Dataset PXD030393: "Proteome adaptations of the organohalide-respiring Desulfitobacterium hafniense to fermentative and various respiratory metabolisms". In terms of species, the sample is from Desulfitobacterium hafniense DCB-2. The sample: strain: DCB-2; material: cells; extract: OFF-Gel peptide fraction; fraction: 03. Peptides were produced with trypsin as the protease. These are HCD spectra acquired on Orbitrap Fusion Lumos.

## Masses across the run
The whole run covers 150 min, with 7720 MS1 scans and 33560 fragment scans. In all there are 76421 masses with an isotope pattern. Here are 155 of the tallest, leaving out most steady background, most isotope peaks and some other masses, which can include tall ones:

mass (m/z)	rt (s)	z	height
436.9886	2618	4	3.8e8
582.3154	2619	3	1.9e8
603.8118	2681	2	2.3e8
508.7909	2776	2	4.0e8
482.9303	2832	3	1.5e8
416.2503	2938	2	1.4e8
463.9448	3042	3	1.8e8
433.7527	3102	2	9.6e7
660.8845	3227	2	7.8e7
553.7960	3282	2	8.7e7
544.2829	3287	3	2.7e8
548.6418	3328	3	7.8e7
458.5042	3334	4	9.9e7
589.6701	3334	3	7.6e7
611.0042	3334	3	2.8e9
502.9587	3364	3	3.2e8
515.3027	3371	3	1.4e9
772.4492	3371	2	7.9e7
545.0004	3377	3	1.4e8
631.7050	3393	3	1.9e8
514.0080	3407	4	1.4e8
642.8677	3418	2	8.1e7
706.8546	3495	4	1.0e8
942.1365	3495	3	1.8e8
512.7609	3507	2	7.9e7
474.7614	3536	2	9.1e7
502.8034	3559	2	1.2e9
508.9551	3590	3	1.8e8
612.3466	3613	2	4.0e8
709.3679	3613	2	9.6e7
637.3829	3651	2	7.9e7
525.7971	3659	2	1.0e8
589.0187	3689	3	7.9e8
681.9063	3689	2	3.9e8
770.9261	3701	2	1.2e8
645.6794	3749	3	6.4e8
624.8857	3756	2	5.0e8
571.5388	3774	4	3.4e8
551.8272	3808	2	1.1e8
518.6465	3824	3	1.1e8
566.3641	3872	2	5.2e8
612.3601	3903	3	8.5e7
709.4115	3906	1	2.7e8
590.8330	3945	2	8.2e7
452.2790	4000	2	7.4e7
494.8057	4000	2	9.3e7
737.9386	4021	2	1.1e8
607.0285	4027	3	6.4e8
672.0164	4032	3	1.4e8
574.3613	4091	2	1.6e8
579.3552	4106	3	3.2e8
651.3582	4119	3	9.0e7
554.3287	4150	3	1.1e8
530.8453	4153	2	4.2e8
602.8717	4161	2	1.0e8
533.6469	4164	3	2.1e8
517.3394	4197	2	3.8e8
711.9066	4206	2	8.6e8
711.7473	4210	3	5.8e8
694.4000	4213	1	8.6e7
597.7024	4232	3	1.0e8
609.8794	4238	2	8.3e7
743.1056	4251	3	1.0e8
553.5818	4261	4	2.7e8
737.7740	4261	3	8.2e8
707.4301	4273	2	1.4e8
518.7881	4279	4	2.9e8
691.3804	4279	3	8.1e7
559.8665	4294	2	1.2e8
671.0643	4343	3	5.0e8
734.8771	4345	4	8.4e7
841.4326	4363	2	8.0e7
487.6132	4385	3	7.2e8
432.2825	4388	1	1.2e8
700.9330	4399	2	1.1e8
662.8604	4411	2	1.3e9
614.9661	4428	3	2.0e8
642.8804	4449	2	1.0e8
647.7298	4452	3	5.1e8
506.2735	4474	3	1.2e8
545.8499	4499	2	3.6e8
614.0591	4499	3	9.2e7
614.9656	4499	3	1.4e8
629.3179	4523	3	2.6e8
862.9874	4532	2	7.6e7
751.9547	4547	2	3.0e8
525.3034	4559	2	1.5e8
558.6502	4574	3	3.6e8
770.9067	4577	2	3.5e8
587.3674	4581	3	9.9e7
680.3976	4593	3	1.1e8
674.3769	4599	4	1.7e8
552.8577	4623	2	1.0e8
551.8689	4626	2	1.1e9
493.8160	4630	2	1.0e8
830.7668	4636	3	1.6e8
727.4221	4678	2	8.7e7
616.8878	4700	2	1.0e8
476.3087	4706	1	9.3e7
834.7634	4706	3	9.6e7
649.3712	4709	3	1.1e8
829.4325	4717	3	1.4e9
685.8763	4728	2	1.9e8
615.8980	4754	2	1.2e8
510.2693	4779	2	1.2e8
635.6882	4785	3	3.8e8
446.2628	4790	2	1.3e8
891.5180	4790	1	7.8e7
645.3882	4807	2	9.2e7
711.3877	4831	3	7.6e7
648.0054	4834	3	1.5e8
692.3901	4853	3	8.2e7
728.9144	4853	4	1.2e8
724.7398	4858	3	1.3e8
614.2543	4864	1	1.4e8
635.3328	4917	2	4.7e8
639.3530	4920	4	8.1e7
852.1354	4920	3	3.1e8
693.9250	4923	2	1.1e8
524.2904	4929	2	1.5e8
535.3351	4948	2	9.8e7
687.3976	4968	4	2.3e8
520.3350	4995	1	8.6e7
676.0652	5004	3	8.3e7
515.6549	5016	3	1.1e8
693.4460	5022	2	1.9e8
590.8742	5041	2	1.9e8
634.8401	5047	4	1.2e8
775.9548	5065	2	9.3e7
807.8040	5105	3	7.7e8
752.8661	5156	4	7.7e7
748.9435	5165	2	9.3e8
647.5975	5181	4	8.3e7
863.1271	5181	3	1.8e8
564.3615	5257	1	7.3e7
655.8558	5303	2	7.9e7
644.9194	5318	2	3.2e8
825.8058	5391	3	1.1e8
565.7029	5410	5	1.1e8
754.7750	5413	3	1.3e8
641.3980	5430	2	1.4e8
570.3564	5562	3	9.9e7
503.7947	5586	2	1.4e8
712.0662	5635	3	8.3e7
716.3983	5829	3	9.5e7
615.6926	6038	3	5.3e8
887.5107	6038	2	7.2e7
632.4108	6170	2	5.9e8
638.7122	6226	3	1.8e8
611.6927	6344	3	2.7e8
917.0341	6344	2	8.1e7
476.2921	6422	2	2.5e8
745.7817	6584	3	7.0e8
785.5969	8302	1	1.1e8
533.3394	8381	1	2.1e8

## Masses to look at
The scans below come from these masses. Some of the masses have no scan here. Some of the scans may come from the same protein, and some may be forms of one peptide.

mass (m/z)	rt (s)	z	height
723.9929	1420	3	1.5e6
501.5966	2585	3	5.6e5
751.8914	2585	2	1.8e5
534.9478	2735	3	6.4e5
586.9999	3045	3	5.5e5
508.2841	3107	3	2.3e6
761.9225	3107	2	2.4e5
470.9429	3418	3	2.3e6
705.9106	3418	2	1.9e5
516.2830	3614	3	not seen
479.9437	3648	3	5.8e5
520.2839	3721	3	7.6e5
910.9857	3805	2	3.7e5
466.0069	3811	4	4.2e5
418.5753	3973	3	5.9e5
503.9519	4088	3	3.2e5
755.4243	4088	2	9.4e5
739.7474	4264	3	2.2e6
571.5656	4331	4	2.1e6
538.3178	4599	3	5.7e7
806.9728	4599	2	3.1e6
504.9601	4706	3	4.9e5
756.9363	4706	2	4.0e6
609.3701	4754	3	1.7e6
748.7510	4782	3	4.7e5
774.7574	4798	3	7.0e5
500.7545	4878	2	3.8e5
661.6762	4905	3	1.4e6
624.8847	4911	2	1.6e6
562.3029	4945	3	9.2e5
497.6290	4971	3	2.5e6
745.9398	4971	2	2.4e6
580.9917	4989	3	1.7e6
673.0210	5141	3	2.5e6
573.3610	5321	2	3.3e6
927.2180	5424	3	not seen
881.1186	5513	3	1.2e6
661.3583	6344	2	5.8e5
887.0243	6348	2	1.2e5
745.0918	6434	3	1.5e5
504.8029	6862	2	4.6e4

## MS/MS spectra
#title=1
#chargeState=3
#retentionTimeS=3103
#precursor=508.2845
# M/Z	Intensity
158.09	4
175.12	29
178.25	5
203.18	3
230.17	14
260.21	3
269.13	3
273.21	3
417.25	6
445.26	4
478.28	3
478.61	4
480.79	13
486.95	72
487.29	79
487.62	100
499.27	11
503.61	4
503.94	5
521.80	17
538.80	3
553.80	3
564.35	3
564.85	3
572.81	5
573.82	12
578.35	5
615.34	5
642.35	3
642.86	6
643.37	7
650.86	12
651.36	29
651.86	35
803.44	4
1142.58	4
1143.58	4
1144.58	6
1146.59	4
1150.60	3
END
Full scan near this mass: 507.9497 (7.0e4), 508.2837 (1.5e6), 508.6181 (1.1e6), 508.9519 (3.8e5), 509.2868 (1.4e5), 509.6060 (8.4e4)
Peptide candidates:
1. (+229.16)-M(+15.99)ADK(+229.16)GEIER (confidence 0.90)
From: Transcriptional regulator, AbiEi antitoxin, Type IV TA system (Dhaf_4655, B8FXQ1)
Fragment ions: 487.62 -> precursor-CH4SO+++ M+2 | 487.29 -> precursor-CH4SO+++ M+1 | 486.95 -> precursor-CH4SO+++ | 175.12 -> y1 | 230.17 -> intact tag | 480.79 -> y6++ | 573.82 -> y8++ | 499.27 -> b3-CH4SO | 417.25 -> y3 | 158.09 -> y1-NH3 | 553.80 -> b6++

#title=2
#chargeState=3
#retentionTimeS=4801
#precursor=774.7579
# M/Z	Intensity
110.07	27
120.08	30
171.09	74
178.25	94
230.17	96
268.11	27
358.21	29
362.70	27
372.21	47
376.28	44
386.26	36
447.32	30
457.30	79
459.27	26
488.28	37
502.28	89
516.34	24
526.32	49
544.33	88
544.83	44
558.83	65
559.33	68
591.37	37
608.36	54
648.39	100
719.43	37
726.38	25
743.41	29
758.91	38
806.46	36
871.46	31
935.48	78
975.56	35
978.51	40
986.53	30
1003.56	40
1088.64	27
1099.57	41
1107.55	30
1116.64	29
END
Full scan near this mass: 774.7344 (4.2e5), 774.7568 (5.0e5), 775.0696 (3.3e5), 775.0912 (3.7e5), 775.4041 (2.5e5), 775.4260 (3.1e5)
Peptide candidates:
1. (+229.16)-NRNELFLVEGDSAGGSAK(+229.16) (confidence 0.99)
From: DNA topoisomerase (ATP-hydrolyzing) (Dhaf_2676, B8FW90)
Fragment ions: 648.39 -> y5 | 230.17 -> intact tag | 502.28 -> b6++ | 559.33 -> b7++ M+1 | 558.83 -> b7++ | 608.36 -> b8++ | 372.21 -> b4++ | 376.28 -> y1 | 978.51 -> y9 | 1003.56 -> b6 | 758.91 -> b11++ | 591.37 -> y4 | 719.43 -> y6 | 806.46 -> y7 | 975.56 -> a6 | 1107.55 -> y10 | 986.53 -> b6-NH3 | 447.32 -> y2 | 120.08 -> imm(F) | 743.41 -> b4 | 1116.64 -> b7 | 1088.64 -> a7 | 726.38 -> b4-NH3 | 516.34 -> y3-H2O

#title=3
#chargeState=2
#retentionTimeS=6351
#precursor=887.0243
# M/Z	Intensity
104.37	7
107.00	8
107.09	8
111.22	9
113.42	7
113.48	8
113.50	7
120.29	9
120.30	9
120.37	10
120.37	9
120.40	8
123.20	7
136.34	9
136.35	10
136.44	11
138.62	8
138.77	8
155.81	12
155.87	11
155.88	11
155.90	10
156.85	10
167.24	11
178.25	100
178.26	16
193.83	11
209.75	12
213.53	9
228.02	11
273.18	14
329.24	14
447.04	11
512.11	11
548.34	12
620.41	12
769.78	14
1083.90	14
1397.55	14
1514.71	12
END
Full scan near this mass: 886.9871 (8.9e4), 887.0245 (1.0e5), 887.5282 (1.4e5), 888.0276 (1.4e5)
Peptide candidates: none found

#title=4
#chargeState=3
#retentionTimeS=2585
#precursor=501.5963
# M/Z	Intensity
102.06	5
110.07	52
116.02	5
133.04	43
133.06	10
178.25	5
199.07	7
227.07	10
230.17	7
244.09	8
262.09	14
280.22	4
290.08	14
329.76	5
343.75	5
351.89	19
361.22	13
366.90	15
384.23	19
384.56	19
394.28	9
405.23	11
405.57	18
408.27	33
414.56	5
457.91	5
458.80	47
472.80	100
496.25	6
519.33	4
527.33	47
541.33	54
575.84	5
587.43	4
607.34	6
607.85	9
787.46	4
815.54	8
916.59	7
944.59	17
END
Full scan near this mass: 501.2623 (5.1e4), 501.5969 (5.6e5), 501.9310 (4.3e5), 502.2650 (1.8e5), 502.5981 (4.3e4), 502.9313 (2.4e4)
Peptide candidates:
1. (+229.16)-K(+229.16)VEEHC(+57.02)EN (confidence 0.99)
From: Precorrin-6x reductase (Dhaf_1301, B8G239)
Fragment ions: 472.80 -> b4++ | 541.33 -> b5++ | 110.07 -> imm(H) | 133.04 -> imm(C(cam)) | 408.27 -> b3++ | 944.59 -> b4 | 262.09 -> internal-C(+57.02)E-CO | 290.08 -> internal-C(+57.02)E | 133.06 -> y1 | 244.09 -> y2-H2O | 815.54 -> b3 | 230.17 -> intact tag | 916.59 -> a4 | 102.06 -> imm(E) | 343.75 -> b2++ | 587.43 -> b1

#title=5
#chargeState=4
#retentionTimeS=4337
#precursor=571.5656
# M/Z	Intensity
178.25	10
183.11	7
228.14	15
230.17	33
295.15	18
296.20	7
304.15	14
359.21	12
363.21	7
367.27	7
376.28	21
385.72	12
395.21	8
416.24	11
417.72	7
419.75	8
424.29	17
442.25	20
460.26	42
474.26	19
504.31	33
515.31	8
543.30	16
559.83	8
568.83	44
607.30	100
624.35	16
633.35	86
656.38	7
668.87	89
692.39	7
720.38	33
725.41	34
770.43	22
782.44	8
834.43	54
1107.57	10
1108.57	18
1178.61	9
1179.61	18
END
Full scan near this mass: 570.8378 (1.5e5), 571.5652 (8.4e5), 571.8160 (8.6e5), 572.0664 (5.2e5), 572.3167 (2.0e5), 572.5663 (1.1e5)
Peptide candidates:
1. (+229.16)-ETM(+15.99)LNLAEEC(+57.02)NK(+229.16)K(+229.16) (confidence 0.99)
From: Peptidase T (pepT, B8G1J0)
Fragment ions: 607.30 -> b3 | 668.87 -> y7++ | 633.35 -> y6++ | 834.43 -> b5 | 568.83 -> y5++ | 460.26 -> b2 | 725.41 -> y8++ | 230.17 -> intact tag | 504.31 -> y4++ | 720.38 -> b4 | 770.43 -> b5-CH4SO | 376.28 -> y1 | 442.25 -> b2-H2O | 424.29 -> y3++ | 624.35 -> y6-H2O++ | 543.30 -> b3-CH4SO | 228.14 -> internal-LN | 359.21 -> b1 | 782.44 -> y9++ | 559.83 -> y5-H2O++ | 367.27 -> y2++ | 692.39 -> a4 | 656.38 -> b4-CH4SO

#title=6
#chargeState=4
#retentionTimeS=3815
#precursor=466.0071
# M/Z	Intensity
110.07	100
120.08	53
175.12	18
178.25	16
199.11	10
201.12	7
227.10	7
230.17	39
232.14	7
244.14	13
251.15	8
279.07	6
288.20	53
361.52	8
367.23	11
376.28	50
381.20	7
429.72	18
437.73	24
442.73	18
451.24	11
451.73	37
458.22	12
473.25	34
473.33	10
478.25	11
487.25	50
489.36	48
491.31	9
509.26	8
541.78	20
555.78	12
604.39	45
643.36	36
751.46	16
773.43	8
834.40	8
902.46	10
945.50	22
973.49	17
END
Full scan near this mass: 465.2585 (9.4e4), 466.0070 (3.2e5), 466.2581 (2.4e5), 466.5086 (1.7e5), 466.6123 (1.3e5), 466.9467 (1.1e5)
Peptide candidates:
1. (+229.16)-RDENGTAHFDLK(+229.16) (confidence 0.99)
From: DUF177 domain-containing protein (Dhaf_3825, B8FRT1)
Fragment ions: 110.07 -> imm(H) | 120.08 -> imm(F) | 376.28 -> y1 | 487.25 -> b7++ | 489.36 -> y2 | 604.39 -> y3 | 230.17 -> intact tag | 451.73 -> b6++ | 945.50 -> a7 | 442.73 -> b6-H2O++ | 973.49 -> b7 | 751.46 -> y4 | 458.22 -> b10+++ | 555.78 -> b8++ | 367.23 -> y4-H2O++ | 478.25 -> b7-H2O++ | 902.46 -> b6 | 251.15 -> b2++

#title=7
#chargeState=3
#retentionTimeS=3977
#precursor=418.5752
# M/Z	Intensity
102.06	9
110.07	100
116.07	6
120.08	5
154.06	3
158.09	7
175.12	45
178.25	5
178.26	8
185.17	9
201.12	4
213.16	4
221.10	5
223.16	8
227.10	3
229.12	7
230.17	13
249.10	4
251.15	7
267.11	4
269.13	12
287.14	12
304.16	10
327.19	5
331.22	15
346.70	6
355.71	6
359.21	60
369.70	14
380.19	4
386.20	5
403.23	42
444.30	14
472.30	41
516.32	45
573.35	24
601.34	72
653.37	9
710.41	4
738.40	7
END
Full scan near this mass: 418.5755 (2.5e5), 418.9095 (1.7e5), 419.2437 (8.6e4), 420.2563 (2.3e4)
Peptide candidates:
1. (+229.16)-EIEHLVER (confidence 0.99)
From: Putative sigma54 specific transcriptional regulator (Dhaf_4873, B8G0D1)
Fragment ions: 110.07 -> imm(H) | 601.34 -> b3 | 359.21 -> b1 | 175.12 -> y1 | 516.32 -> y4 | 403.23 -> y3 | 472.30 -> b2 | 573.35 -> a3 | 331.22 -> a1 | 444.30 -> a2 | 369.70 -> b4++ | 230.17 -> intact tag | 287.14 -> y2-NH3 | 304.16 -> y2 | 102.06 -> imm(E) | 653.37 -> y5 | 185.17 -> internal-LV-CO | 223.16 -> internal-HL-CO | 738.40 -> b4 | 251.15 -> internal-HL | 158.09 -> y1-NH3 | 229.12 -> internal-VE | 327.19 -> y5++ | 386.20 -> y3-NH3 | 213.16 -> internal-LV | 267.11 -> internal-EH | 710.41 -> a4 | 201.12 -> internal-VE-CO | 249.10 -> internal-EH-H2O | 380.19 -> internal-IEH

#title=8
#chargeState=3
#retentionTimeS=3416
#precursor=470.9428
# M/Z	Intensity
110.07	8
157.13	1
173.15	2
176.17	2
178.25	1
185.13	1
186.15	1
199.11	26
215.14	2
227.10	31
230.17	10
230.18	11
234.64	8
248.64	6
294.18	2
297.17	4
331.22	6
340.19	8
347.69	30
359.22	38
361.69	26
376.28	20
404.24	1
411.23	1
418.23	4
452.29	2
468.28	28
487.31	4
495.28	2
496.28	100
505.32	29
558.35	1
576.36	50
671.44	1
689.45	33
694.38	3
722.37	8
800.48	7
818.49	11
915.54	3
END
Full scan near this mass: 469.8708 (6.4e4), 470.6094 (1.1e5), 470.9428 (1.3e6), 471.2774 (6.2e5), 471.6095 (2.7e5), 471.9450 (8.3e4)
Peptide candidates:
1. (+229.16)-EHPELAEK(+229.16) (confidence 0.90)
From: Uncharacterized protein (Dhaf_0723, B8FW01)
Fragment ions: 496.28 -> b2 | 576.36 -> y3 | 359.22 -> b1 | 689.45 -> y4 | 227.10 -> internal-PE | 505.32 -> y2 | 468.28 -> a2 | 361.69 -> b4++ | 199.11 -> internal-PE-CO | 376.28 -> y1 | 818.49 -> y5 | 230.17 -> intact tag | 110.07 -> imm(H) | 722.37 -> b4 | 340.19 -> internal-PEL | 800.48 -> y5-H2O | 331.22 -> a1 | 248.64 -> b2++ | 487.31 -> y2-H2O | 418.23 -> b5++ | 297.17 -> b3++ | 694.38 -> a4 | 915.54 -> y6 | 411.23 -> internal-PELA | 558.35 -> y3-H2O | 185.13 -> internal-LA | 157.13 -> internal-LA-CO | 671.44 -> y4-H2O

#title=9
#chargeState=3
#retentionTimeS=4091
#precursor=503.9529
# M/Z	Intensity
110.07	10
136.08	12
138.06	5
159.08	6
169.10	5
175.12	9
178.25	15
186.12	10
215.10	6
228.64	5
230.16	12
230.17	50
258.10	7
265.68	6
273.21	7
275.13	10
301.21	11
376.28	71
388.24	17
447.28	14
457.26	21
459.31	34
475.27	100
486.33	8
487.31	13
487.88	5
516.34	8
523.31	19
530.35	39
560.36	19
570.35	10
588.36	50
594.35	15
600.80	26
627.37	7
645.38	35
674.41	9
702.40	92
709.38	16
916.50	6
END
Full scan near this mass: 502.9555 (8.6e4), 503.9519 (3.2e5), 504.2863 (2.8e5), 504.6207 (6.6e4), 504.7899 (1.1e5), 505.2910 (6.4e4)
Peptide candidates:
1. (+229.16)-ASSINVDAM(+15.99)K(+229.16) (confidence 0.99)
From: Inner-membrane translocator (Dhaf_1946, B8FR71)
Fragment ions: 475.27 -> b3 | 702.40 -> b5 | 376.28 -> y1 | 230.17 -> intact tag | 588.36 -> b4 | 530.35 -> y3-CH4SO | 645.38 -> y4-CH4SO | 459.31 -> y2-CH4SO | 457.26 -> b3-H2O | 523.31 -> y2 | 560.36 -> a4 | 388.24 -> b2 | 709.38 -> y4 | 594.35 -> y3 | 447.28 -> a3 | 301.21 -> b1 | 570.35 -> b4-H2O | 674.41 -> a5 | 273.21 -> a1 | 215.10 -> internal-VD | 916.50 -> b7

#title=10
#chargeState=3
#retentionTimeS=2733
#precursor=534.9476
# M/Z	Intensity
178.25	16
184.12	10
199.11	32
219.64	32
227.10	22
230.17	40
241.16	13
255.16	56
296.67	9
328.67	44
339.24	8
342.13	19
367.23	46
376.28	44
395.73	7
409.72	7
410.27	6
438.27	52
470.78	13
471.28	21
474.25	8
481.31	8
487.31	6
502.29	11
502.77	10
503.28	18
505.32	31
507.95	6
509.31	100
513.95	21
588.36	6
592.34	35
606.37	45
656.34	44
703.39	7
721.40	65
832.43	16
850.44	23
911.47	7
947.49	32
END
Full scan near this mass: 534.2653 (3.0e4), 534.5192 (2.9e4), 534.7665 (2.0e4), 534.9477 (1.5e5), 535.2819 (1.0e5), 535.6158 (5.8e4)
Peptide candidates:
1. (+229.16)-HAAM(+15.99)PEDTEK(+229.16) (confidence 0.99)
From: Putative sigma54 specific transcriptional regulator (Dhaf_4873, B8G0D1)
Fragment ions: 509.31 -> b3 | 721.40 -> y4 | 255.16 -> b3++ | 438.27 -> b2 | 367.23 -> b1 | 606.37 -> y3 | 328.67 -> b4++ | 656.34 -> b4 | 376.28 -> y1 | 230.17 -> intact tag | 592.34 -> b4-CH4SO | 947.49 -> y6 | 219.64 -> b2++ | 199.11 -> internal-PE-CO | 505.32 -> y2 | 850.44 -> y5 | 227.10 -> internal-PE | 342.13 -> internal-PED | 832.43 -> y5-H2O | 184.12 -> b1++ | 339.24 -> a1 | 474.25 -> y6++ | 481.31 -> a3 | 703.39 -> y4-H2O | 487.31 -> y2-H2O | 588.36 -> y3-H2O | 410.27 -> a2

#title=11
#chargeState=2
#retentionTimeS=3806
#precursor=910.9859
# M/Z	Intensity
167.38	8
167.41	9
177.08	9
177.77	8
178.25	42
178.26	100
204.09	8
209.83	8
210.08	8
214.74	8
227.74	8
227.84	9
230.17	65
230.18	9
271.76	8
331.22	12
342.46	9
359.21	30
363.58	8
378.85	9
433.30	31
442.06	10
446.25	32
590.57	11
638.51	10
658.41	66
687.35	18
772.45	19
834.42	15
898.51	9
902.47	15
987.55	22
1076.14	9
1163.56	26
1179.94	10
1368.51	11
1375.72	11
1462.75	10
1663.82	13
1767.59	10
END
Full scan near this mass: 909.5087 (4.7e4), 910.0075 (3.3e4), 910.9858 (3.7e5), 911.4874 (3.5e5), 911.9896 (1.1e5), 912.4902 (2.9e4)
Peptide candidates:
1. (+229.16)-ESPGSFSQNPQGK(+229.16) (confidence 0.99)
From: Polysulphide reductase NrfD (Dhaf_1511, B8FP38)
Fragment ions: 658.41 -> y4 | 230.17 -> intact tag | 446.25 -> b2 | 433.30 -> y2 | 359.21 -> b1 | 1163.56 -> b9 | 987.55 -> y7 | 772.45 -> y5 | 687.35 -> b5 | 902.47 -> precursor-NH3++ | 834.42 -> b6 | 331.22 -> a1 | 1375.72 -> y11 | 1462.75 -> y12

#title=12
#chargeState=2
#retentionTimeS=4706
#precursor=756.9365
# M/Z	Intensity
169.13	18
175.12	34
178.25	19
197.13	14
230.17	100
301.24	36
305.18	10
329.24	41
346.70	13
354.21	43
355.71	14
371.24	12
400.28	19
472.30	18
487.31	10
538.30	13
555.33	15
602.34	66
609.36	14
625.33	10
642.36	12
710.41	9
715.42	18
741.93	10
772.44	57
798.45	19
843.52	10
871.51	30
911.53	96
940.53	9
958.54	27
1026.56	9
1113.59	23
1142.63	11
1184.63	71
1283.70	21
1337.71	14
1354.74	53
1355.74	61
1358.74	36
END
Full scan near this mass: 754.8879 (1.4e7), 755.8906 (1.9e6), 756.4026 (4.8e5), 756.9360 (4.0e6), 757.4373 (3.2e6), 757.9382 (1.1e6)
Peptide candidates:
1. (+229.16)-VASDLGVSPSPVR (confidence 0.99)
From: Transcriptional regulator, GntR family (Dhaf_2044, B8FRU3)
Fragment ions: 230.17 -> intact tag | 911.53 -> y9 | 1184.63 -> y12 | 602.34 -> b4 | 772.44 -> b6 | 354.21 -> y3-NH3 | 329.24 -> b1 | 301.24 -> a1 | 175.12 -> y1 | 871.51 -> b7 | 958.54 -> b8 | 1113.59 -> y11 | 400.28 -> b2 | 798.45 -> y8 | 715.42 -> b5 | 169.13 -> internal-PV-CO | 555.33 -> y5 | 197.13 -> internal-PV | 538.30 -> y5-NH3 | 371.24 -> y3 | 642.36 -> y6 | 1142.63 -> b10 | 625.33 -> y6-NH3 | 843.52 -> a7 | 487.31 -> b3 | 1026.56 -> y10 | 940.53 -> b8-H2O

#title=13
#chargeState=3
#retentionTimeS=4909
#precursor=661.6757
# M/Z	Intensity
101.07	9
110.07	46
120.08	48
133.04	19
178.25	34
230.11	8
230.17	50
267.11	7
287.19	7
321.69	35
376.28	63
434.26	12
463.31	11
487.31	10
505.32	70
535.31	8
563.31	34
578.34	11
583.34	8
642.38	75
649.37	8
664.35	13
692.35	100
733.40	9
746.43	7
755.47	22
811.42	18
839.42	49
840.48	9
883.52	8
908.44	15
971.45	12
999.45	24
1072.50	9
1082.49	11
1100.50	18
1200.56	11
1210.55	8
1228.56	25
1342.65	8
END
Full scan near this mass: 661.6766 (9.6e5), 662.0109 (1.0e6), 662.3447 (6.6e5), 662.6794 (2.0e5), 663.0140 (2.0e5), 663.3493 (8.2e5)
Peptide candidates:
1. (+229.16)-GFEEFC(+57.02)TQIHEK(+229.16) (confidence 0.99)
From: Pyruvate phosphate dikinase PEP/pyruvate-binding (Dhaf_1046, B8FZN2)
Fragment ions: 692.35 -> b4 | 642.38 -> y3 | 505.32 -> y2 | 376.28 -> y1 | 230.17 -> intact tag | 839.42 -> b5 | 120.08 -> imm(F) | 110.07 -> imm(H) | 321.69 -> y3++ | 563.31 -> b3 | 1228.56 -> b8 | 999.45 -> b6 | 755.47 -> y4 | 133.04 -> imm(C(cam)) | 1100.50 -> b7 | 811.42 -> a5 | 664.35 -> a4 | 971.45 -> a6 | 434.26 -> b2 | 1082.49 -> b7-H2O | 1200.56 -> a8 | 487.31 -> y2-H2O | 1072.50 -> a7 | 101.07 -> imm(Q) | 535.31 -> a3 | 230.11 -> internal-TQ | 1210.55 -> b8-H2O | 883.52 -> y5 | 287.19 -> b1 | 267.11 -> internal-HE

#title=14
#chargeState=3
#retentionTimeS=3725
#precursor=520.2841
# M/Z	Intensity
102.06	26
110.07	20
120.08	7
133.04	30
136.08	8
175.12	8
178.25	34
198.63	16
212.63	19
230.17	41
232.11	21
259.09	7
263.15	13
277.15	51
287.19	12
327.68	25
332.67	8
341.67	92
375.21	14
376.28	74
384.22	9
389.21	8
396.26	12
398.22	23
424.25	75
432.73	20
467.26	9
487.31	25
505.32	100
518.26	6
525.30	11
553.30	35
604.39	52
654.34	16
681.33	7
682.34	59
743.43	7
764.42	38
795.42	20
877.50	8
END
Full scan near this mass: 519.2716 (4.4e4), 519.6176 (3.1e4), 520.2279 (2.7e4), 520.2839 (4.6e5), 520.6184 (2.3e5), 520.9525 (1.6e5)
Peptide candidates:
1. (+229.16)-GHEELC(+57.02)VEK(+229.16) (confidence 0.99)
From: Coat F domain protein (Dhaf_2842, B8FXE7)
Fragment ions: 505.32 -> y2 | 341.67 -> b4++ | 424.25 -> b2 | 376.28 -> y1 | 682.34 -> b4 | 604.39 -> y3 | 277.15 -> b3++ | 230.17 -> intact tag | 764.42 -> y4 | 553.30 -> b3 | 133.04 -> imm(C(cam)) | 102.06 -> imm(E) | 487.31 -> y2-H2O | 398.22 -> b5++ | 110.07 -> imm(H) | 795.42 -> b5 | 212.63 -> b2++ | 654.34 -> a4 | 396.26 -> a2 | 287.19 -> b1 | 525.30 -> a3 | 877.50 -> y5 | 389.21 -> b5-H2O++ | 332.67 -> b4-H2O++ | 259.09 -> internal-EE

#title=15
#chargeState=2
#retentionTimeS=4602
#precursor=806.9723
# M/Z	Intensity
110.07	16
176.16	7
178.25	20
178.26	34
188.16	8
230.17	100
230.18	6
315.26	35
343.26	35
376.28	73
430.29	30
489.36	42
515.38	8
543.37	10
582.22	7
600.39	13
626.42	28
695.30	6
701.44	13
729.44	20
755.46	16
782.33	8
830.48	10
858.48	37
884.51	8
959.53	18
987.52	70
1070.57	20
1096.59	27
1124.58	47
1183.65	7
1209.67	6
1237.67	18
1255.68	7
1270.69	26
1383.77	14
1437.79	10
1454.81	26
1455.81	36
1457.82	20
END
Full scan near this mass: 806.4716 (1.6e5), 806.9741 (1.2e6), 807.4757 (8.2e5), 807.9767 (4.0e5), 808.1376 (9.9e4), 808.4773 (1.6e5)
Peptide candidates:
1. (+229.16)-LSLGEEEHIK(+229.16) (confidence 0.99)
From: Radical SAM domain protein (Dhaf_4178, B8FTU4)
Fragment ions: 230.17 -> intact tag | 376.28 -> y1 | 987.52 -> b7 | 1124.58 -> b8 | 489.36 -> y2 | 858.48 -> b6 | 343.26 -> b1 | 315.26 -> a1 | 430.29 -> b2 | 626.42 -> y3 | 1096.59 -> a8 | 1270.69 -> y9 | 1070.57 -> y7 | 729.44 -> b5 | 1237.67 -> b9 | 959.53 -> a7 | 755.46 -> y4 | 110.07 -> imm(H) | 701.44 -> a5 | 600.39 -> b4 | 543.37 -> b3 | 830.48 -> a6 | 515.38 -> a3 | 884.51 -> y5 | 1183.65 -> y8 | 1209.67 -> a9

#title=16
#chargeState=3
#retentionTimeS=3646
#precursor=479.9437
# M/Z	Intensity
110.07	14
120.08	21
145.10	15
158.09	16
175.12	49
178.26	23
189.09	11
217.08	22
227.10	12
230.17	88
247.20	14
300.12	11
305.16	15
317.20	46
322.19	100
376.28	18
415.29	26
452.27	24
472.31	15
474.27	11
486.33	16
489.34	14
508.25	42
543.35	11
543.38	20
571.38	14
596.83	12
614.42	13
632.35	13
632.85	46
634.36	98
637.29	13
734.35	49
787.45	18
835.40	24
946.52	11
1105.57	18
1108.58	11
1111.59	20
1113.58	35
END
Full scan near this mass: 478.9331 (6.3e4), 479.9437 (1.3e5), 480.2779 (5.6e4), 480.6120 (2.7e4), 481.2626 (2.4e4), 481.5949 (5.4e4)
Peptide candidates:
1. (+229.16)-K(+229.16)TP(+15.99)EGEFR (confidence 0.45)
From: Putative septation protein SpoVG (spoVG, B8FY54), if the peptide is right
Fragment ions: 322.19 -> y2 | 230.17 -> intact tag | 175.12 -> y1 | 508.25 -> y4 | 120.08 -> imm(F) | 158.09 -> y1-NH3 | 305.16 -> y2-NH3 | 632.35 -> b7++ | 637.29 -> y5 | 300.12 -> internal-P(+15.99)EG

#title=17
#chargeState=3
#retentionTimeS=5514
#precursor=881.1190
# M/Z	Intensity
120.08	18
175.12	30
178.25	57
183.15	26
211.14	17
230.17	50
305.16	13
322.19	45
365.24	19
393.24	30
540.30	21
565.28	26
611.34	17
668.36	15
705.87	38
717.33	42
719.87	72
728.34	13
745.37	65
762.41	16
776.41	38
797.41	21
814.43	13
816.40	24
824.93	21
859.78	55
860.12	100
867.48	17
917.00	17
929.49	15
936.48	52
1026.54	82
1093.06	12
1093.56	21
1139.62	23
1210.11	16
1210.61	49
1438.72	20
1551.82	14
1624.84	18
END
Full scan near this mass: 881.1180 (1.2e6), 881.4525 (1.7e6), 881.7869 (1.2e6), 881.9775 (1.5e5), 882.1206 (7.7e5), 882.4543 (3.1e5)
Peptide candidates:
1. (+229.16)-YFAGERPATSELPLAPM(+15.99)GGEFR (confidence 0.99)
From: Methylated-DNA--protein-cysteine methyltransferase (Dhaf_4647, B8FXP5)
Fragment ions: 860.12 -> precursor-CH4SO+++ M+1 | 1026.54 -> y10-CH4SO | 719.87 -> b11++ | 745.37 -> y7-CH4SO | 859.78 -> precursor-CH4SO+++ | 936.48 -> b6-NH3 | 230.17 -> intact tag | 322.19 -> y2 | 776.41 -> b12++ | 175.12 -> y1 | 393.24 -> b1 | 183.15 -> internal-LP-CO | 565.28 -> y5 | 816.40 -> y8-CH4SO | 1139.62 -> y11-CH4SO | 540.30 -> b2 | 797.41 -> b5 | 824.93 -> b13++ | 1438.72 -> b11 | 365.24 -> a1 | 1624.84 -> y16-CH4SO | 120.08 -> imm(F) | 917.00 -> b15++ | 211.14 -> internal-LP | 611.34 -> b3 | 668.36 -> b4 | 929.49 -> y9-CH4SO | 1551.82 -> b12 | 305.16 -> y2-NH3

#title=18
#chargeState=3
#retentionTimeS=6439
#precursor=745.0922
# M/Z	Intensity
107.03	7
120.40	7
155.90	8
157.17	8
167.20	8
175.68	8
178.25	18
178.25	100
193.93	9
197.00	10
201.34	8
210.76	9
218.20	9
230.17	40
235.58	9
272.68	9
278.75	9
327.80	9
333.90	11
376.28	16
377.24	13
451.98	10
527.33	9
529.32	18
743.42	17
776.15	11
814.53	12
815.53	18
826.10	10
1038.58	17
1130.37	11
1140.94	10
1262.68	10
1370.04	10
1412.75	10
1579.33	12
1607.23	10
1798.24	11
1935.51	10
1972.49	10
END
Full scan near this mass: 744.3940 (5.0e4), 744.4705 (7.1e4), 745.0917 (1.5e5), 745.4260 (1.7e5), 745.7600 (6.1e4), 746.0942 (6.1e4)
Peptide candidates: no reliable match

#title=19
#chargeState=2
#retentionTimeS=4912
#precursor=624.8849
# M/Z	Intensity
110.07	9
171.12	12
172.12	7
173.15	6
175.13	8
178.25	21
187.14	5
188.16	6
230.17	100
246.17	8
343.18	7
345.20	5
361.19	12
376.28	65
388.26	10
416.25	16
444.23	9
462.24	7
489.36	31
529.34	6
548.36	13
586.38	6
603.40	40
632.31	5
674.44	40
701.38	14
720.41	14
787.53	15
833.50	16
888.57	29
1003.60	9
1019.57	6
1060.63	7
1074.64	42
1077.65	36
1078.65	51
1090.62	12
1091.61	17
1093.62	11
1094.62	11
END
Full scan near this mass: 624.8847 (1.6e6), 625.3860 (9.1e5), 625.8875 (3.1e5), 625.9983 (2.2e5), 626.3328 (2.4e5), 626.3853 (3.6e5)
Peptide candidates:
1. (+229.16)-SIGVDTAK(+229.16) (confidence 0.45)
From: Transport system permease protein (Dhaf_0026, B8FXZ0), if the peptide is right
Fragment ions: 230.17 -> intact tag | 376.28 -> y1 | 548.36 -> y3 | 586.38 -> b4

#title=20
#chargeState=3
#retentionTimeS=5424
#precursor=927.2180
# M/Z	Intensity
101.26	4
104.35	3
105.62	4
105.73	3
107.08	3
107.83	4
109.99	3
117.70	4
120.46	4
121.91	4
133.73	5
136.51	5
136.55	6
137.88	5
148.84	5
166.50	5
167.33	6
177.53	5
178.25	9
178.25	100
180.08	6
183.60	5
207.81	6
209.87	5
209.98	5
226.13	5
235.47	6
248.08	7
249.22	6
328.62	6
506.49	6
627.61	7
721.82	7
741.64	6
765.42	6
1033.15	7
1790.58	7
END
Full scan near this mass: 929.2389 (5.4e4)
Peptide candidates: unknown

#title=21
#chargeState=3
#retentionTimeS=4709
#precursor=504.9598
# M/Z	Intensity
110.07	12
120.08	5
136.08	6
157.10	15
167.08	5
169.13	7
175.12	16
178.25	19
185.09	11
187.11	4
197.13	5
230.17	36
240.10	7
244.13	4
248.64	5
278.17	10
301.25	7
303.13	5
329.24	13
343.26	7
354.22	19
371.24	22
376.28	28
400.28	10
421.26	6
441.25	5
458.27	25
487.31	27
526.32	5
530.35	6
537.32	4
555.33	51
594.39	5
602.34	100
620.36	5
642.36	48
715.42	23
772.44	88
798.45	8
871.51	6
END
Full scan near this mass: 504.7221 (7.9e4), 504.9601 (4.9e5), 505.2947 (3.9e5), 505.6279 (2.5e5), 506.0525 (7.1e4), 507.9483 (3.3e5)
The same neutral mass as scan 12, in a different charge state and at about the same time. Shared peaks include that scan's b5, b6, b7, y1, y3, y5, y6 and y8.
Peptide candidates:
1. (+229.16)-VASDLGVSPSPVR (confidence 0.99)
From: Transcriptional regulator, GntR family (Dhaf_2044, B8FRU3)
Fragment ions: 602.34 -> b4 | 772.44 -> b6 | 555.33 -> y5 | 642.36 -> y6 | 230.17 -> intact tag | 487.31 -> b3 | 458.27 -> y4 | 715.42 -> b5 | 371.24 -> y3 | 354.22 -> y3-NH3 | 175.12 -> y1 | 157.10 -> internal-GV | 329.24 -> b1 | 185.09 -> internal-SP | 278.17 -> y5++ | 400.28 -> b2 | 798.45 -> y8 | 169.13 -> internal-PV-CO | 301.25 -> a1 | 871.51 -> b7 | 197.13 -> internal-PV | 167.08 -> internal-SP-H2O | 441.25 -> y4-NH3 | 244.13 -> internal-GVS | 537.32 -> y5-H2O | 187.11 -> internal-VS

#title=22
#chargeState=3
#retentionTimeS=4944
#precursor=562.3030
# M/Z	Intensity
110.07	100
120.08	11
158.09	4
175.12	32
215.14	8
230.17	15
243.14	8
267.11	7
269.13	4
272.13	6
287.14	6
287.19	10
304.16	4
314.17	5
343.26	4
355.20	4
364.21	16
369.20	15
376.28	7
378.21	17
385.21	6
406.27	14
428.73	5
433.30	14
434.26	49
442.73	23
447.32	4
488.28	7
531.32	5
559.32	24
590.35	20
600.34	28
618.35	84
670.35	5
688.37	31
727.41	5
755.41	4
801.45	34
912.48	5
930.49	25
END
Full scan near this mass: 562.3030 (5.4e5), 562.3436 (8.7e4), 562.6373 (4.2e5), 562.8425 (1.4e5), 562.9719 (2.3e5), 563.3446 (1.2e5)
Peptide candidates:
1. (+229.16)-GFPSHEIEAAIER (confidence 0.99)
From: Regulatory protein RecX (recX, B8G067)
Fragment ions: 110.07 -> imm(H) | 618.35 -> b4 | 434.26 -> b2 | 801.45 -> y7 | 175.12 -> y1 | 688.37 -> y6 | 600.34 -> b4-H2O | 930.49 -> y8 | 559.32 -> y5 | 442.73 -> b6++ | 590.35 -> a4 | 378.21 -> b5++ | 230.17 -> intact tag | 369.20 -> b5-H2O++ | 406.27 -> a2 | 120.08 -> imm(F) | 287.19 -> b1 | 215.14 -> internal-EI-CO | 243.14 -> internal-EI | 267.11 -> internal-HE | 488.28 -> y4 | 272.13 -> internal-EAA | 287.14 -> y2-NH3 | 385.21 -> internal-IEAA | 314.17 -> internal-IEA | 912.48 -> y8-H2O | 670.35 -> y6-H2O | 727.41 -> a5 | 531.32 -> b3 | 304.16 -> y2 | 755.41 -> b5 | 158.09 -> y1-NH3

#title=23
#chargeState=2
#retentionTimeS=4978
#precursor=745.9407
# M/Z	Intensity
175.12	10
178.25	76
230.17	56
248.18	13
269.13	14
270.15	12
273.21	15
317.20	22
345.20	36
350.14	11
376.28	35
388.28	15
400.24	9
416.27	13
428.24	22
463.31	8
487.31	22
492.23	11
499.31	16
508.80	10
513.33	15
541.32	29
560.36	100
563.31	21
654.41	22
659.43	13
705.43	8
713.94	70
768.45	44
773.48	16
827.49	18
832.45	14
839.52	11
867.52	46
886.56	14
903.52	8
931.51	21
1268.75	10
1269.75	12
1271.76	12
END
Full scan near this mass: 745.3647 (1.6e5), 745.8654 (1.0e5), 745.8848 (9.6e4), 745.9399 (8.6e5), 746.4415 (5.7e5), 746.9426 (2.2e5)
Peptide candidates:
1. (+229.16)-DM(+15.99)ILNVPSK(+229.16) (confidence 0.99)
From: Citrate synthase (Dhaf_0903, B8FY79)
Fragment ions: 560.36 -> y3 | 713.94 -> precursor-CH4SO++ | 230.17 -> intact tag | 867.52 -> b6-CH4SO | 768.45 -> b5-CH4SO | 345.20 -> b1 | 376.28 -> y1 | 541.32 -> b3-CH4SO | 428.24 -> b2-CH4SO | 317.20 -> a1 | 654.41 -> b4-CH4SO | 931.51 -> b6 | 773.48 -> y5 | 832.45 -> b5 | 886.56 -> y6 | 659.43 -> y4 | 492.23 -> b2 | 463.31 -> y2 | 903.52 -> a6

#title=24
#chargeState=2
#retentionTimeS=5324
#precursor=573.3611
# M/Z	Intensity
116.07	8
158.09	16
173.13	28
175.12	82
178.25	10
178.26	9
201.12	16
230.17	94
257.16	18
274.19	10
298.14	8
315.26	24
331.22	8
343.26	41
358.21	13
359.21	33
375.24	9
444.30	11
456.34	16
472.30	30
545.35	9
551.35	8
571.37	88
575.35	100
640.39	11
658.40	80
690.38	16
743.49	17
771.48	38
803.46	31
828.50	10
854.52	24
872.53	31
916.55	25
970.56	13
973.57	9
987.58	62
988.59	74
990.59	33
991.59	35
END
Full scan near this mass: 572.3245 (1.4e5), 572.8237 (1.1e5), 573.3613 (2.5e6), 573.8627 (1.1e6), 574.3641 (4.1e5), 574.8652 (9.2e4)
Peptide candidates:
1. (+229.16)-LIDSITVR (confidence 0.99)
From: Transcriptional regulator, GntR family (Dhaf_2044, B8FRU3)
Fragment ions: 575.35 -> y5 | 230.17 -> intact tag | 571.37 -> b3 | 175.12 -> y1 | 658.40 -> b4 | 343.26 -> b1 | 771.48 -> b5 | 872.53 -> b6 | 803.46 -> y7 | 173.13 -> internal-SI-CO | 315.26 -> a1 | 854.52 -> b6-H2O | 257.16 -> y2-NH3 | 743.49 -> a5 | 690.38 -> y6 | 158.09 -> y1-NH3 | 456.34 -> b2 | 201.12 -> internal-SI | 358.21 -> y3-NH3 | 640.39 -> b4-H2O | 274.19 -> y2 | 375.24 -> y3

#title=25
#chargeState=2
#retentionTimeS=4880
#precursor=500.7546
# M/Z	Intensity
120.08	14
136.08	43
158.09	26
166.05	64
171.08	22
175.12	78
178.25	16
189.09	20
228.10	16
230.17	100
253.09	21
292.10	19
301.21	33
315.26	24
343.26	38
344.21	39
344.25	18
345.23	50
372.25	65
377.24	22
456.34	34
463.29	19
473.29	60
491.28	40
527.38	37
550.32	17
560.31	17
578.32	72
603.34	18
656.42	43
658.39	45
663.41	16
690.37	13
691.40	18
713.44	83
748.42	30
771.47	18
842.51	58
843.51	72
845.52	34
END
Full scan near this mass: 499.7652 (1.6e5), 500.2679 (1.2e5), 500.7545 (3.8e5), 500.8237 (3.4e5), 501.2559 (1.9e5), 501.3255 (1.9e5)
Peptide candidates:
1. (+229.16)-NFSLGSM(+15.99) (confidence 0.99)
From: Tyrosine--tRNA ligase (tyrS, B8G0N6)
Fragment ions: 230.17 -> intact tag | 578.32 -> b3 | 166.05 -> y1 | 491.28 -> b2 | 344.21 -> b1 | 748.42 -> b5 | 253.09 -> y2 | 189.09 -> y2-CH4SO | 292.10 -> y3-H2O | 463.29 -> a2 | 691.40 -> b4 | 550.32 -> a3 | 560.31 -> b3-H2O | 663.41 -> a4 | 120.08 -> imm(F)

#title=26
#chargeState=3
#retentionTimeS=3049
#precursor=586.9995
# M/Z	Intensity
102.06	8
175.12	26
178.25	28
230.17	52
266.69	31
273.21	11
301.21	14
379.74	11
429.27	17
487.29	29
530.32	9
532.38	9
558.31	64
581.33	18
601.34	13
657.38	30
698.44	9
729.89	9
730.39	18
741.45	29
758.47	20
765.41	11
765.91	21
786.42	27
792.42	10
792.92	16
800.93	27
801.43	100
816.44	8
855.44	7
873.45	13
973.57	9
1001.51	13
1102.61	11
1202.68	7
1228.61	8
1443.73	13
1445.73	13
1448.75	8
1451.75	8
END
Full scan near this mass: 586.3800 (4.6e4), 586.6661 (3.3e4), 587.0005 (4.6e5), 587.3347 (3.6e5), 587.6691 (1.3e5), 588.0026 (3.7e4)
Peptide candidates:
1. (+229.16)-AQEVESQPEK(+229.16)R (confidence 0.99)
From: Tyrosine--tRNA ligase (tyrS, B8G0N6)
Fragment ions: 558.31 -> b3 | 230.17 -> intact tag | 266.69 -> y2++ | 657.38 -> b4 | 487.29 -> y6++ | 741.45 -> y4-NH3 | 786.42 -> b5 | 175.12 -> y1 | 758.47 -> y4 | 581.33 -> precursor-NH3+++ | 429.27 -> b2 | 301.21 -> b1 | 1001.51 -> b7 | 601.34 -> y8++ | 873.45 -> b6 | 1102.61 -> y7 | 379.74 -> y4++ | 273.21 -> a1 | 729.89 -> y10++ | 973.57 -> y6 | 532.38 -> y2 | 530.32 -> a3 | 102.06 -> imm(E) | 855.44 -> b6-H2O

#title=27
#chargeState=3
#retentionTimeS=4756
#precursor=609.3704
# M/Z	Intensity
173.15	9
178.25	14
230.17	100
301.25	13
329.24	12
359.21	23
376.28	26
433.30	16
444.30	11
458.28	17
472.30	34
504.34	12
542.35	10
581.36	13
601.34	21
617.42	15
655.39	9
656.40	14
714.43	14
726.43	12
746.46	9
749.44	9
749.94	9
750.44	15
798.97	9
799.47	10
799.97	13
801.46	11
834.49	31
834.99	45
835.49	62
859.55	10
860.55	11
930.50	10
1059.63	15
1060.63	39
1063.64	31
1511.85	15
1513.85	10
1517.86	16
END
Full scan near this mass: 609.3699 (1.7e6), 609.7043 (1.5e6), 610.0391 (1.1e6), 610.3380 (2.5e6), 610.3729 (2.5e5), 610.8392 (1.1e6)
Peptide candidates:
1. (+229.16)-VETLEEYK(+229.16)K(+229.16) (confidence 0.90)
From: Diguanylate phosphodiesterase (Dhaf_3594, B8FQS4)
Fragment ions: 230.17 -> intact tag | 376.28 -> y1 | 458.28 -> b2 | 750.44 -> y8++ M+2 | 301.25 -> a1 | 329.24 -> b1 | 801.46 -> b5 | 930.50 -> b6 | 749.94 -> y8++ M+1 | 749.44 -> y8++

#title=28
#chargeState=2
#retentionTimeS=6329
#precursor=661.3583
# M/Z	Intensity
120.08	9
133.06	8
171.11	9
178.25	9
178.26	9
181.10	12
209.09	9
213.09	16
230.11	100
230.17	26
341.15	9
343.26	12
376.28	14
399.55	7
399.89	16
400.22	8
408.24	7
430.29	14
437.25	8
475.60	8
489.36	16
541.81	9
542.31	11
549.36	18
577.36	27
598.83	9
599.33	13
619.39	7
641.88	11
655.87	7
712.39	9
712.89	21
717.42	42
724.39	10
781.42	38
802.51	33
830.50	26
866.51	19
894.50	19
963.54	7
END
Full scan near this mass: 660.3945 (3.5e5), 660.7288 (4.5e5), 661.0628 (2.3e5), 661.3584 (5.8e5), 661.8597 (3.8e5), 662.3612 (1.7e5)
Peptide candidates:
1. (+229.16)-LSFM(+15.99)GLPTPN (confidence 0.99)
From: Peptidase T (pepT, B8G1J0)
Fragment ions: 230.11 -> y2 | 717.42 -> b5-CH4SO | 781.42 -> b5 | 577.36 -> b3 | 830.50 -> b6-CH4SO | 230.17 -> intact tag | 866.51 -> a6 | 894.50 -> b6 | 549.36 -> a3 | 213.09 -> y2-NH3 | 430.29 -> b2 | 343.26 -> b1 | 724.39 -> b4 | 171.11 -> internal-GL | 120.08 -> imm(F) | 133.06 -> y1

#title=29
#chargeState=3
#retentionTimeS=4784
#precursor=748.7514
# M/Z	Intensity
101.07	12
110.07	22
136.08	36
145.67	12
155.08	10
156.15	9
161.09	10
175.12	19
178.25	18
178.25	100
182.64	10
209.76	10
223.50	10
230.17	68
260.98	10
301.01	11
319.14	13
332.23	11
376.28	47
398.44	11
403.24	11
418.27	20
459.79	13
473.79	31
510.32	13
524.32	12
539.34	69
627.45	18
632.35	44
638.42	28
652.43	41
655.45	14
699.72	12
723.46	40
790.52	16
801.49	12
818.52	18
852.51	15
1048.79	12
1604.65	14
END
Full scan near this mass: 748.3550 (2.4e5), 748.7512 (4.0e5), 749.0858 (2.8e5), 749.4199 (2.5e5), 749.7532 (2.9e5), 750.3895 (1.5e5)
Peptide candidates:
1. (+229.16)-RGLVYQTTDEEALYK(+229.16) (confidence 0.99)
From: Tyrosine--tRNA ligase (tyrS, B8G0N6)
Fragment ions: 539.34 -> y2 | 230.17 -> intact tag | 376.28 -> y1 | 632.35 -> b9++ | 652.43 -> y3 | 723.46 -> y4 | 136.08 -> imm(Y) | 473.79 -> b6++ | 638.42 -> b4-NH3 | 818.52 -> b5 | 627.45 -> a4 | 790.52 -> a5 | 852.51 -> y5 | 655.45 -> b4 | 524.32 -> b7++ | 101.07 -> imm(Q) | 801.49 -> b5-NH3

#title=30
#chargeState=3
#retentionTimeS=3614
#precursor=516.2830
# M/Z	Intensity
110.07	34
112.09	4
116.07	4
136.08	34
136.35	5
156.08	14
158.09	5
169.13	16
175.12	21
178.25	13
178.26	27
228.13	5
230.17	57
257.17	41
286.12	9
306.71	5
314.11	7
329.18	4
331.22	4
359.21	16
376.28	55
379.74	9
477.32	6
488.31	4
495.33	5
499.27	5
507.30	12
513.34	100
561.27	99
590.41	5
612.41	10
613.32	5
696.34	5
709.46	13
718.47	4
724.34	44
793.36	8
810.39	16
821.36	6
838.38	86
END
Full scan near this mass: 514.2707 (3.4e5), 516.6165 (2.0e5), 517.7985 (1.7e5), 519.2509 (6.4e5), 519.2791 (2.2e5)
Peptide candidates:
1. (+229.16)-ESDYNPVHK(+229.16) (confidence 0.99)
From: DNA topoisomerase (ATP-hydrolyzing) (Dhaf_2676, B8FW90)
Fragment ions: 513.34 -> y2 | 561.27 -> b3 | 838.38 -> b5 | 230.17 -> intact tag | 376.28 -> y1 | 724.34 -> b4 | 257.17 -> y2++ | 136.08 -> imm(Y) | 110.07 -> imm(H) | 810.39 -> a5 | 359.21 -> b1 | 709.46 -> y4 | 612.41 -> y3 | 821.36 -> b5-NH3 | 495.33 -> y2-H2O | 696.34 -> a4 | 306.71 -> y3++ | 331.22 -> a1

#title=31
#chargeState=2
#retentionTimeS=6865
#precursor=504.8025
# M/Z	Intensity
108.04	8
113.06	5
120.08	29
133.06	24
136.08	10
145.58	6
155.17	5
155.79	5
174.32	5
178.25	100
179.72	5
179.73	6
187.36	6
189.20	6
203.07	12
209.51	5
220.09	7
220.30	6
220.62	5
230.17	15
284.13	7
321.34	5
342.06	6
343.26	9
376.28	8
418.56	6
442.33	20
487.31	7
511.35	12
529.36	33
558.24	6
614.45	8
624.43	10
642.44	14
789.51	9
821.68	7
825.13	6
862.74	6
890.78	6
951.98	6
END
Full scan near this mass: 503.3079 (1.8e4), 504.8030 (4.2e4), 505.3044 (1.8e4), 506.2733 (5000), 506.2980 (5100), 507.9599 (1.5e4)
Peptide candidates:
1. (+229.16)-LVSLFSN (confidence 0.99)
From: DUF3137 domain-containing protein (Dhaf_0676, B8FVV5)
Fragment ions: 529.36 -> b3 | 120.08 -> imm(F) | 133.06 -> y1 | 442.33 -> b2 | 230.17 -> intact tag | 642.44 -> b4 | 511.35 -> b3-H2O | 203.07 -> y2-NH3 | 624.43 -> b4-H2O | 789.51 -> b5 | 343.26 -> b1 | 614.45 -> a4 | 220.09 -> y2

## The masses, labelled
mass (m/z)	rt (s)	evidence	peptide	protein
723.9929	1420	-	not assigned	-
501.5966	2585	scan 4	(+229.16)-K(+229.16)VEEHC(+57.02)EN	Precorrin-6x reductase (B8G239)
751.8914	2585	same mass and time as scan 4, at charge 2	(+229.16)-K(+229.16)VEEHC(+57.02)EN	Precorrin-6x reductase (B8G239)
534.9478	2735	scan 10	(+229.16)-HAAM(+15.99)PEDTEK(+229.16)	Putative sigma54 specific transcriptional regulator (B8G0D1)
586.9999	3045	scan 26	(+229.16)-AQEVESQPEK(+229.16)R	tyrS
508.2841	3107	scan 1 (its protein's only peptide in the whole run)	(+229.16)-M(+15.99)ADK(+229.16)GEIER	Transcriptional regulator, AbiEi antitoxin, Type IV TA system (B8FXQ1) (rests on one peptide)
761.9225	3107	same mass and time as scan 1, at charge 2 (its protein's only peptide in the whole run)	(+229.16)-M(+15.99)ADK(+229.16)GEIER	Transcriptional regulator, AbiEi antitoxin, Type IV TA system (B8FXQ1) (rests on one peptide)
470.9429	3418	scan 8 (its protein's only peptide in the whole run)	(+229.16)-EHPELAEK(+229.16)	Uncharacterized protein (B8FW01) (rests on one peptide)
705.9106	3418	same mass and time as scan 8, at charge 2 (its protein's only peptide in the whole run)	(+229.16)-EHPELAEK(+229.16)	Uncharacterized protein (B8FW01) (rests on one peptide)
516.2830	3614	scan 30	(+229.16)-ESDYNPVHK(+229.16)	DNA topoisomerase (ATP-hydrolyzing) (B8FW90)
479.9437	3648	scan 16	(+229.16)-K(+229.16)TP(+15.99)EGEFR (only a guess)	spoVG, if the peptide is right
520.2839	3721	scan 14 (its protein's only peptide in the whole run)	(+229.16)-GHEELC(+57.02)VEK(+229.16)	Coat F domain protein (B8FXE7) (rests on one peptide)
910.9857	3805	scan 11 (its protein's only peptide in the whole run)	(+229.16)-ESPGSFSQNPQGK(+229.16)	Polysulphide reductase NrfD (B8FP38) (rests on one peptide)
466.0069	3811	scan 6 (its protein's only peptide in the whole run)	(+229.16)-RDENGTAHFDLK(+229.16)	DUF177 domain-containing protein (B8FRT1) (rests on one peptide)
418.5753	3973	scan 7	(+229.16)-EIEHLVER	Putative sigma54 specific transcriptional regulator (B8G0D1)
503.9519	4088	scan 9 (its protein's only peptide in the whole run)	(+229.16)-ASSINVDAM(+15.99)K(+229.16)	Inner-membrane translocator (B8FR71) (rests on one peptide)
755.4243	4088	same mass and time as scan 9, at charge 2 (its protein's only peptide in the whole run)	(+229.16)-ASSINVDAM(+15.99)K(+229.16)	Inner-membrane translocator (B8FR71) (rests on one peptide)
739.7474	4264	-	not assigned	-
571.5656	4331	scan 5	(+229.16)-ETM(+15.99)LNLAEEC(+57.02)NK(+229.16)K(+229.16)	pepT
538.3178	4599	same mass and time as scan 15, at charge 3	(+229.16)-LSLGEEEHIK(+229.16)	Radical SAM domain protein (B8FTU4)
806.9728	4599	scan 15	(+229.16)-LSLGEEEHIK(+229.16)	Radical SAM domain protein (B8FTU4)
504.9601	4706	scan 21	(+229.16)-VASDLGVSPSPVR	Transcriptional regulator, GntR family (B8FRU3)
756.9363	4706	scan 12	(+229.16)-VASDLGVSPSPVR	Transcriptional regulator, GntR family (B8FRU3)
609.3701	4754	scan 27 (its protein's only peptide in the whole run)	(+229.16)-VETLEEYK(+229.16)K(+229.16)	Diguanylate phosphodiesterase (B8FQS4) (rests on one peptide)
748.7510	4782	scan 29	(+229.16)-RGLVYQTTDEEALYK(+229.16)	tyrS
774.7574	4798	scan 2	(+229.16)-NRNELFLVEGDSAGGSAK(+229.16)	DNA topoisomerase (ATP-hydrolyzing) (B8FW90)
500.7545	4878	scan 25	(+229.16)-NFSLGSM(+15.99)	tyrS
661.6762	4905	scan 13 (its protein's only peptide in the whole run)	(+229.16)-GFEEFC(+57.02)TQIHEK(+229.16)	Pyruvate phosphate dikinase PEP/pyruvate-binding (B8FZN2) (rests on one peptide)
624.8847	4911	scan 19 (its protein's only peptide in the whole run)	(+229.16)-SIGVDTAK(+229.16) (only a guess)	Transport system permease protein (B8FXZ0), if the peptide is right (rests on one peptide)
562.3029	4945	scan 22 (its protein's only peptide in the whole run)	(+229.16)-GFPSHEIEAAIER	recX (rests on one peptide)
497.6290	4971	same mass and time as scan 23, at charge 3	(+229.16)-DM(+15.99)ILNVPSK(+229.16)	Citrate synthase (B8FY79)
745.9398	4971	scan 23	(+229.16)-DM(+15.99)ILNVPSK(+229.16)	Citrate synthase (B8FY79)
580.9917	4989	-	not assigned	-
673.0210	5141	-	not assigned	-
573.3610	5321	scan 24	(+229.16)-LIDSITVR	Transcriptional regulator, GntR family (B8FRU3)
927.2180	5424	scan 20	not assigned	-
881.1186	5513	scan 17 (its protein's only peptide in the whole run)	(+229.16)-YFAGERPATSELPLAPM(+15.99)GGEFR	Methylated-DNA--protein-cysteine methyltransferase (B8FXP5) (rests on one peptide)
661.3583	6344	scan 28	(+229.16)-LSFM(+15.99)GLPTPN	pepT
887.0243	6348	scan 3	not assigned	-
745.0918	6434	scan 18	not assigned	-
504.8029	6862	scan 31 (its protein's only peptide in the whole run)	(+229.16)-LVSLFSN	DUF3137 domain-containing protein (B8FVV5) (rests on one peptide)

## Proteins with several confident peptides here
- Scans 2 and 30: 2 peptides of DNA topoisomerase (ATP-hydrolyzing) (Dhaf_2676, B8FW90). These scans cover residues 236-244 and 421-438 of its 638 residues.
- Scans 5 and 28: 2 peptides of Peptidase T (pepT, B8G1J0). These scans cover residues 293-305 and 361-370 of its 410 residues.
- Scans 7 and 10: 2 peptides of Putative sigma54 specific transcriptional regulator (Dhaf_4873, B8G0D1). These scans cover residues 377-384 and 404-413 of its 483 residues.
- Scans 12, 21 and 24: 2 peptides of Transcriptional regulator, GntR family (Dhaf_2044, B8FRU3). These scans cover residues 41-53 and 155-162 of its 221 residues.
- Scans 25, 26 and 29: 3 peptides of Tyrosine--tRNA ligase (tyrS, B8G0N6). These scans cover residues 10-24, 141-147 and 283-293 of its 420 residues.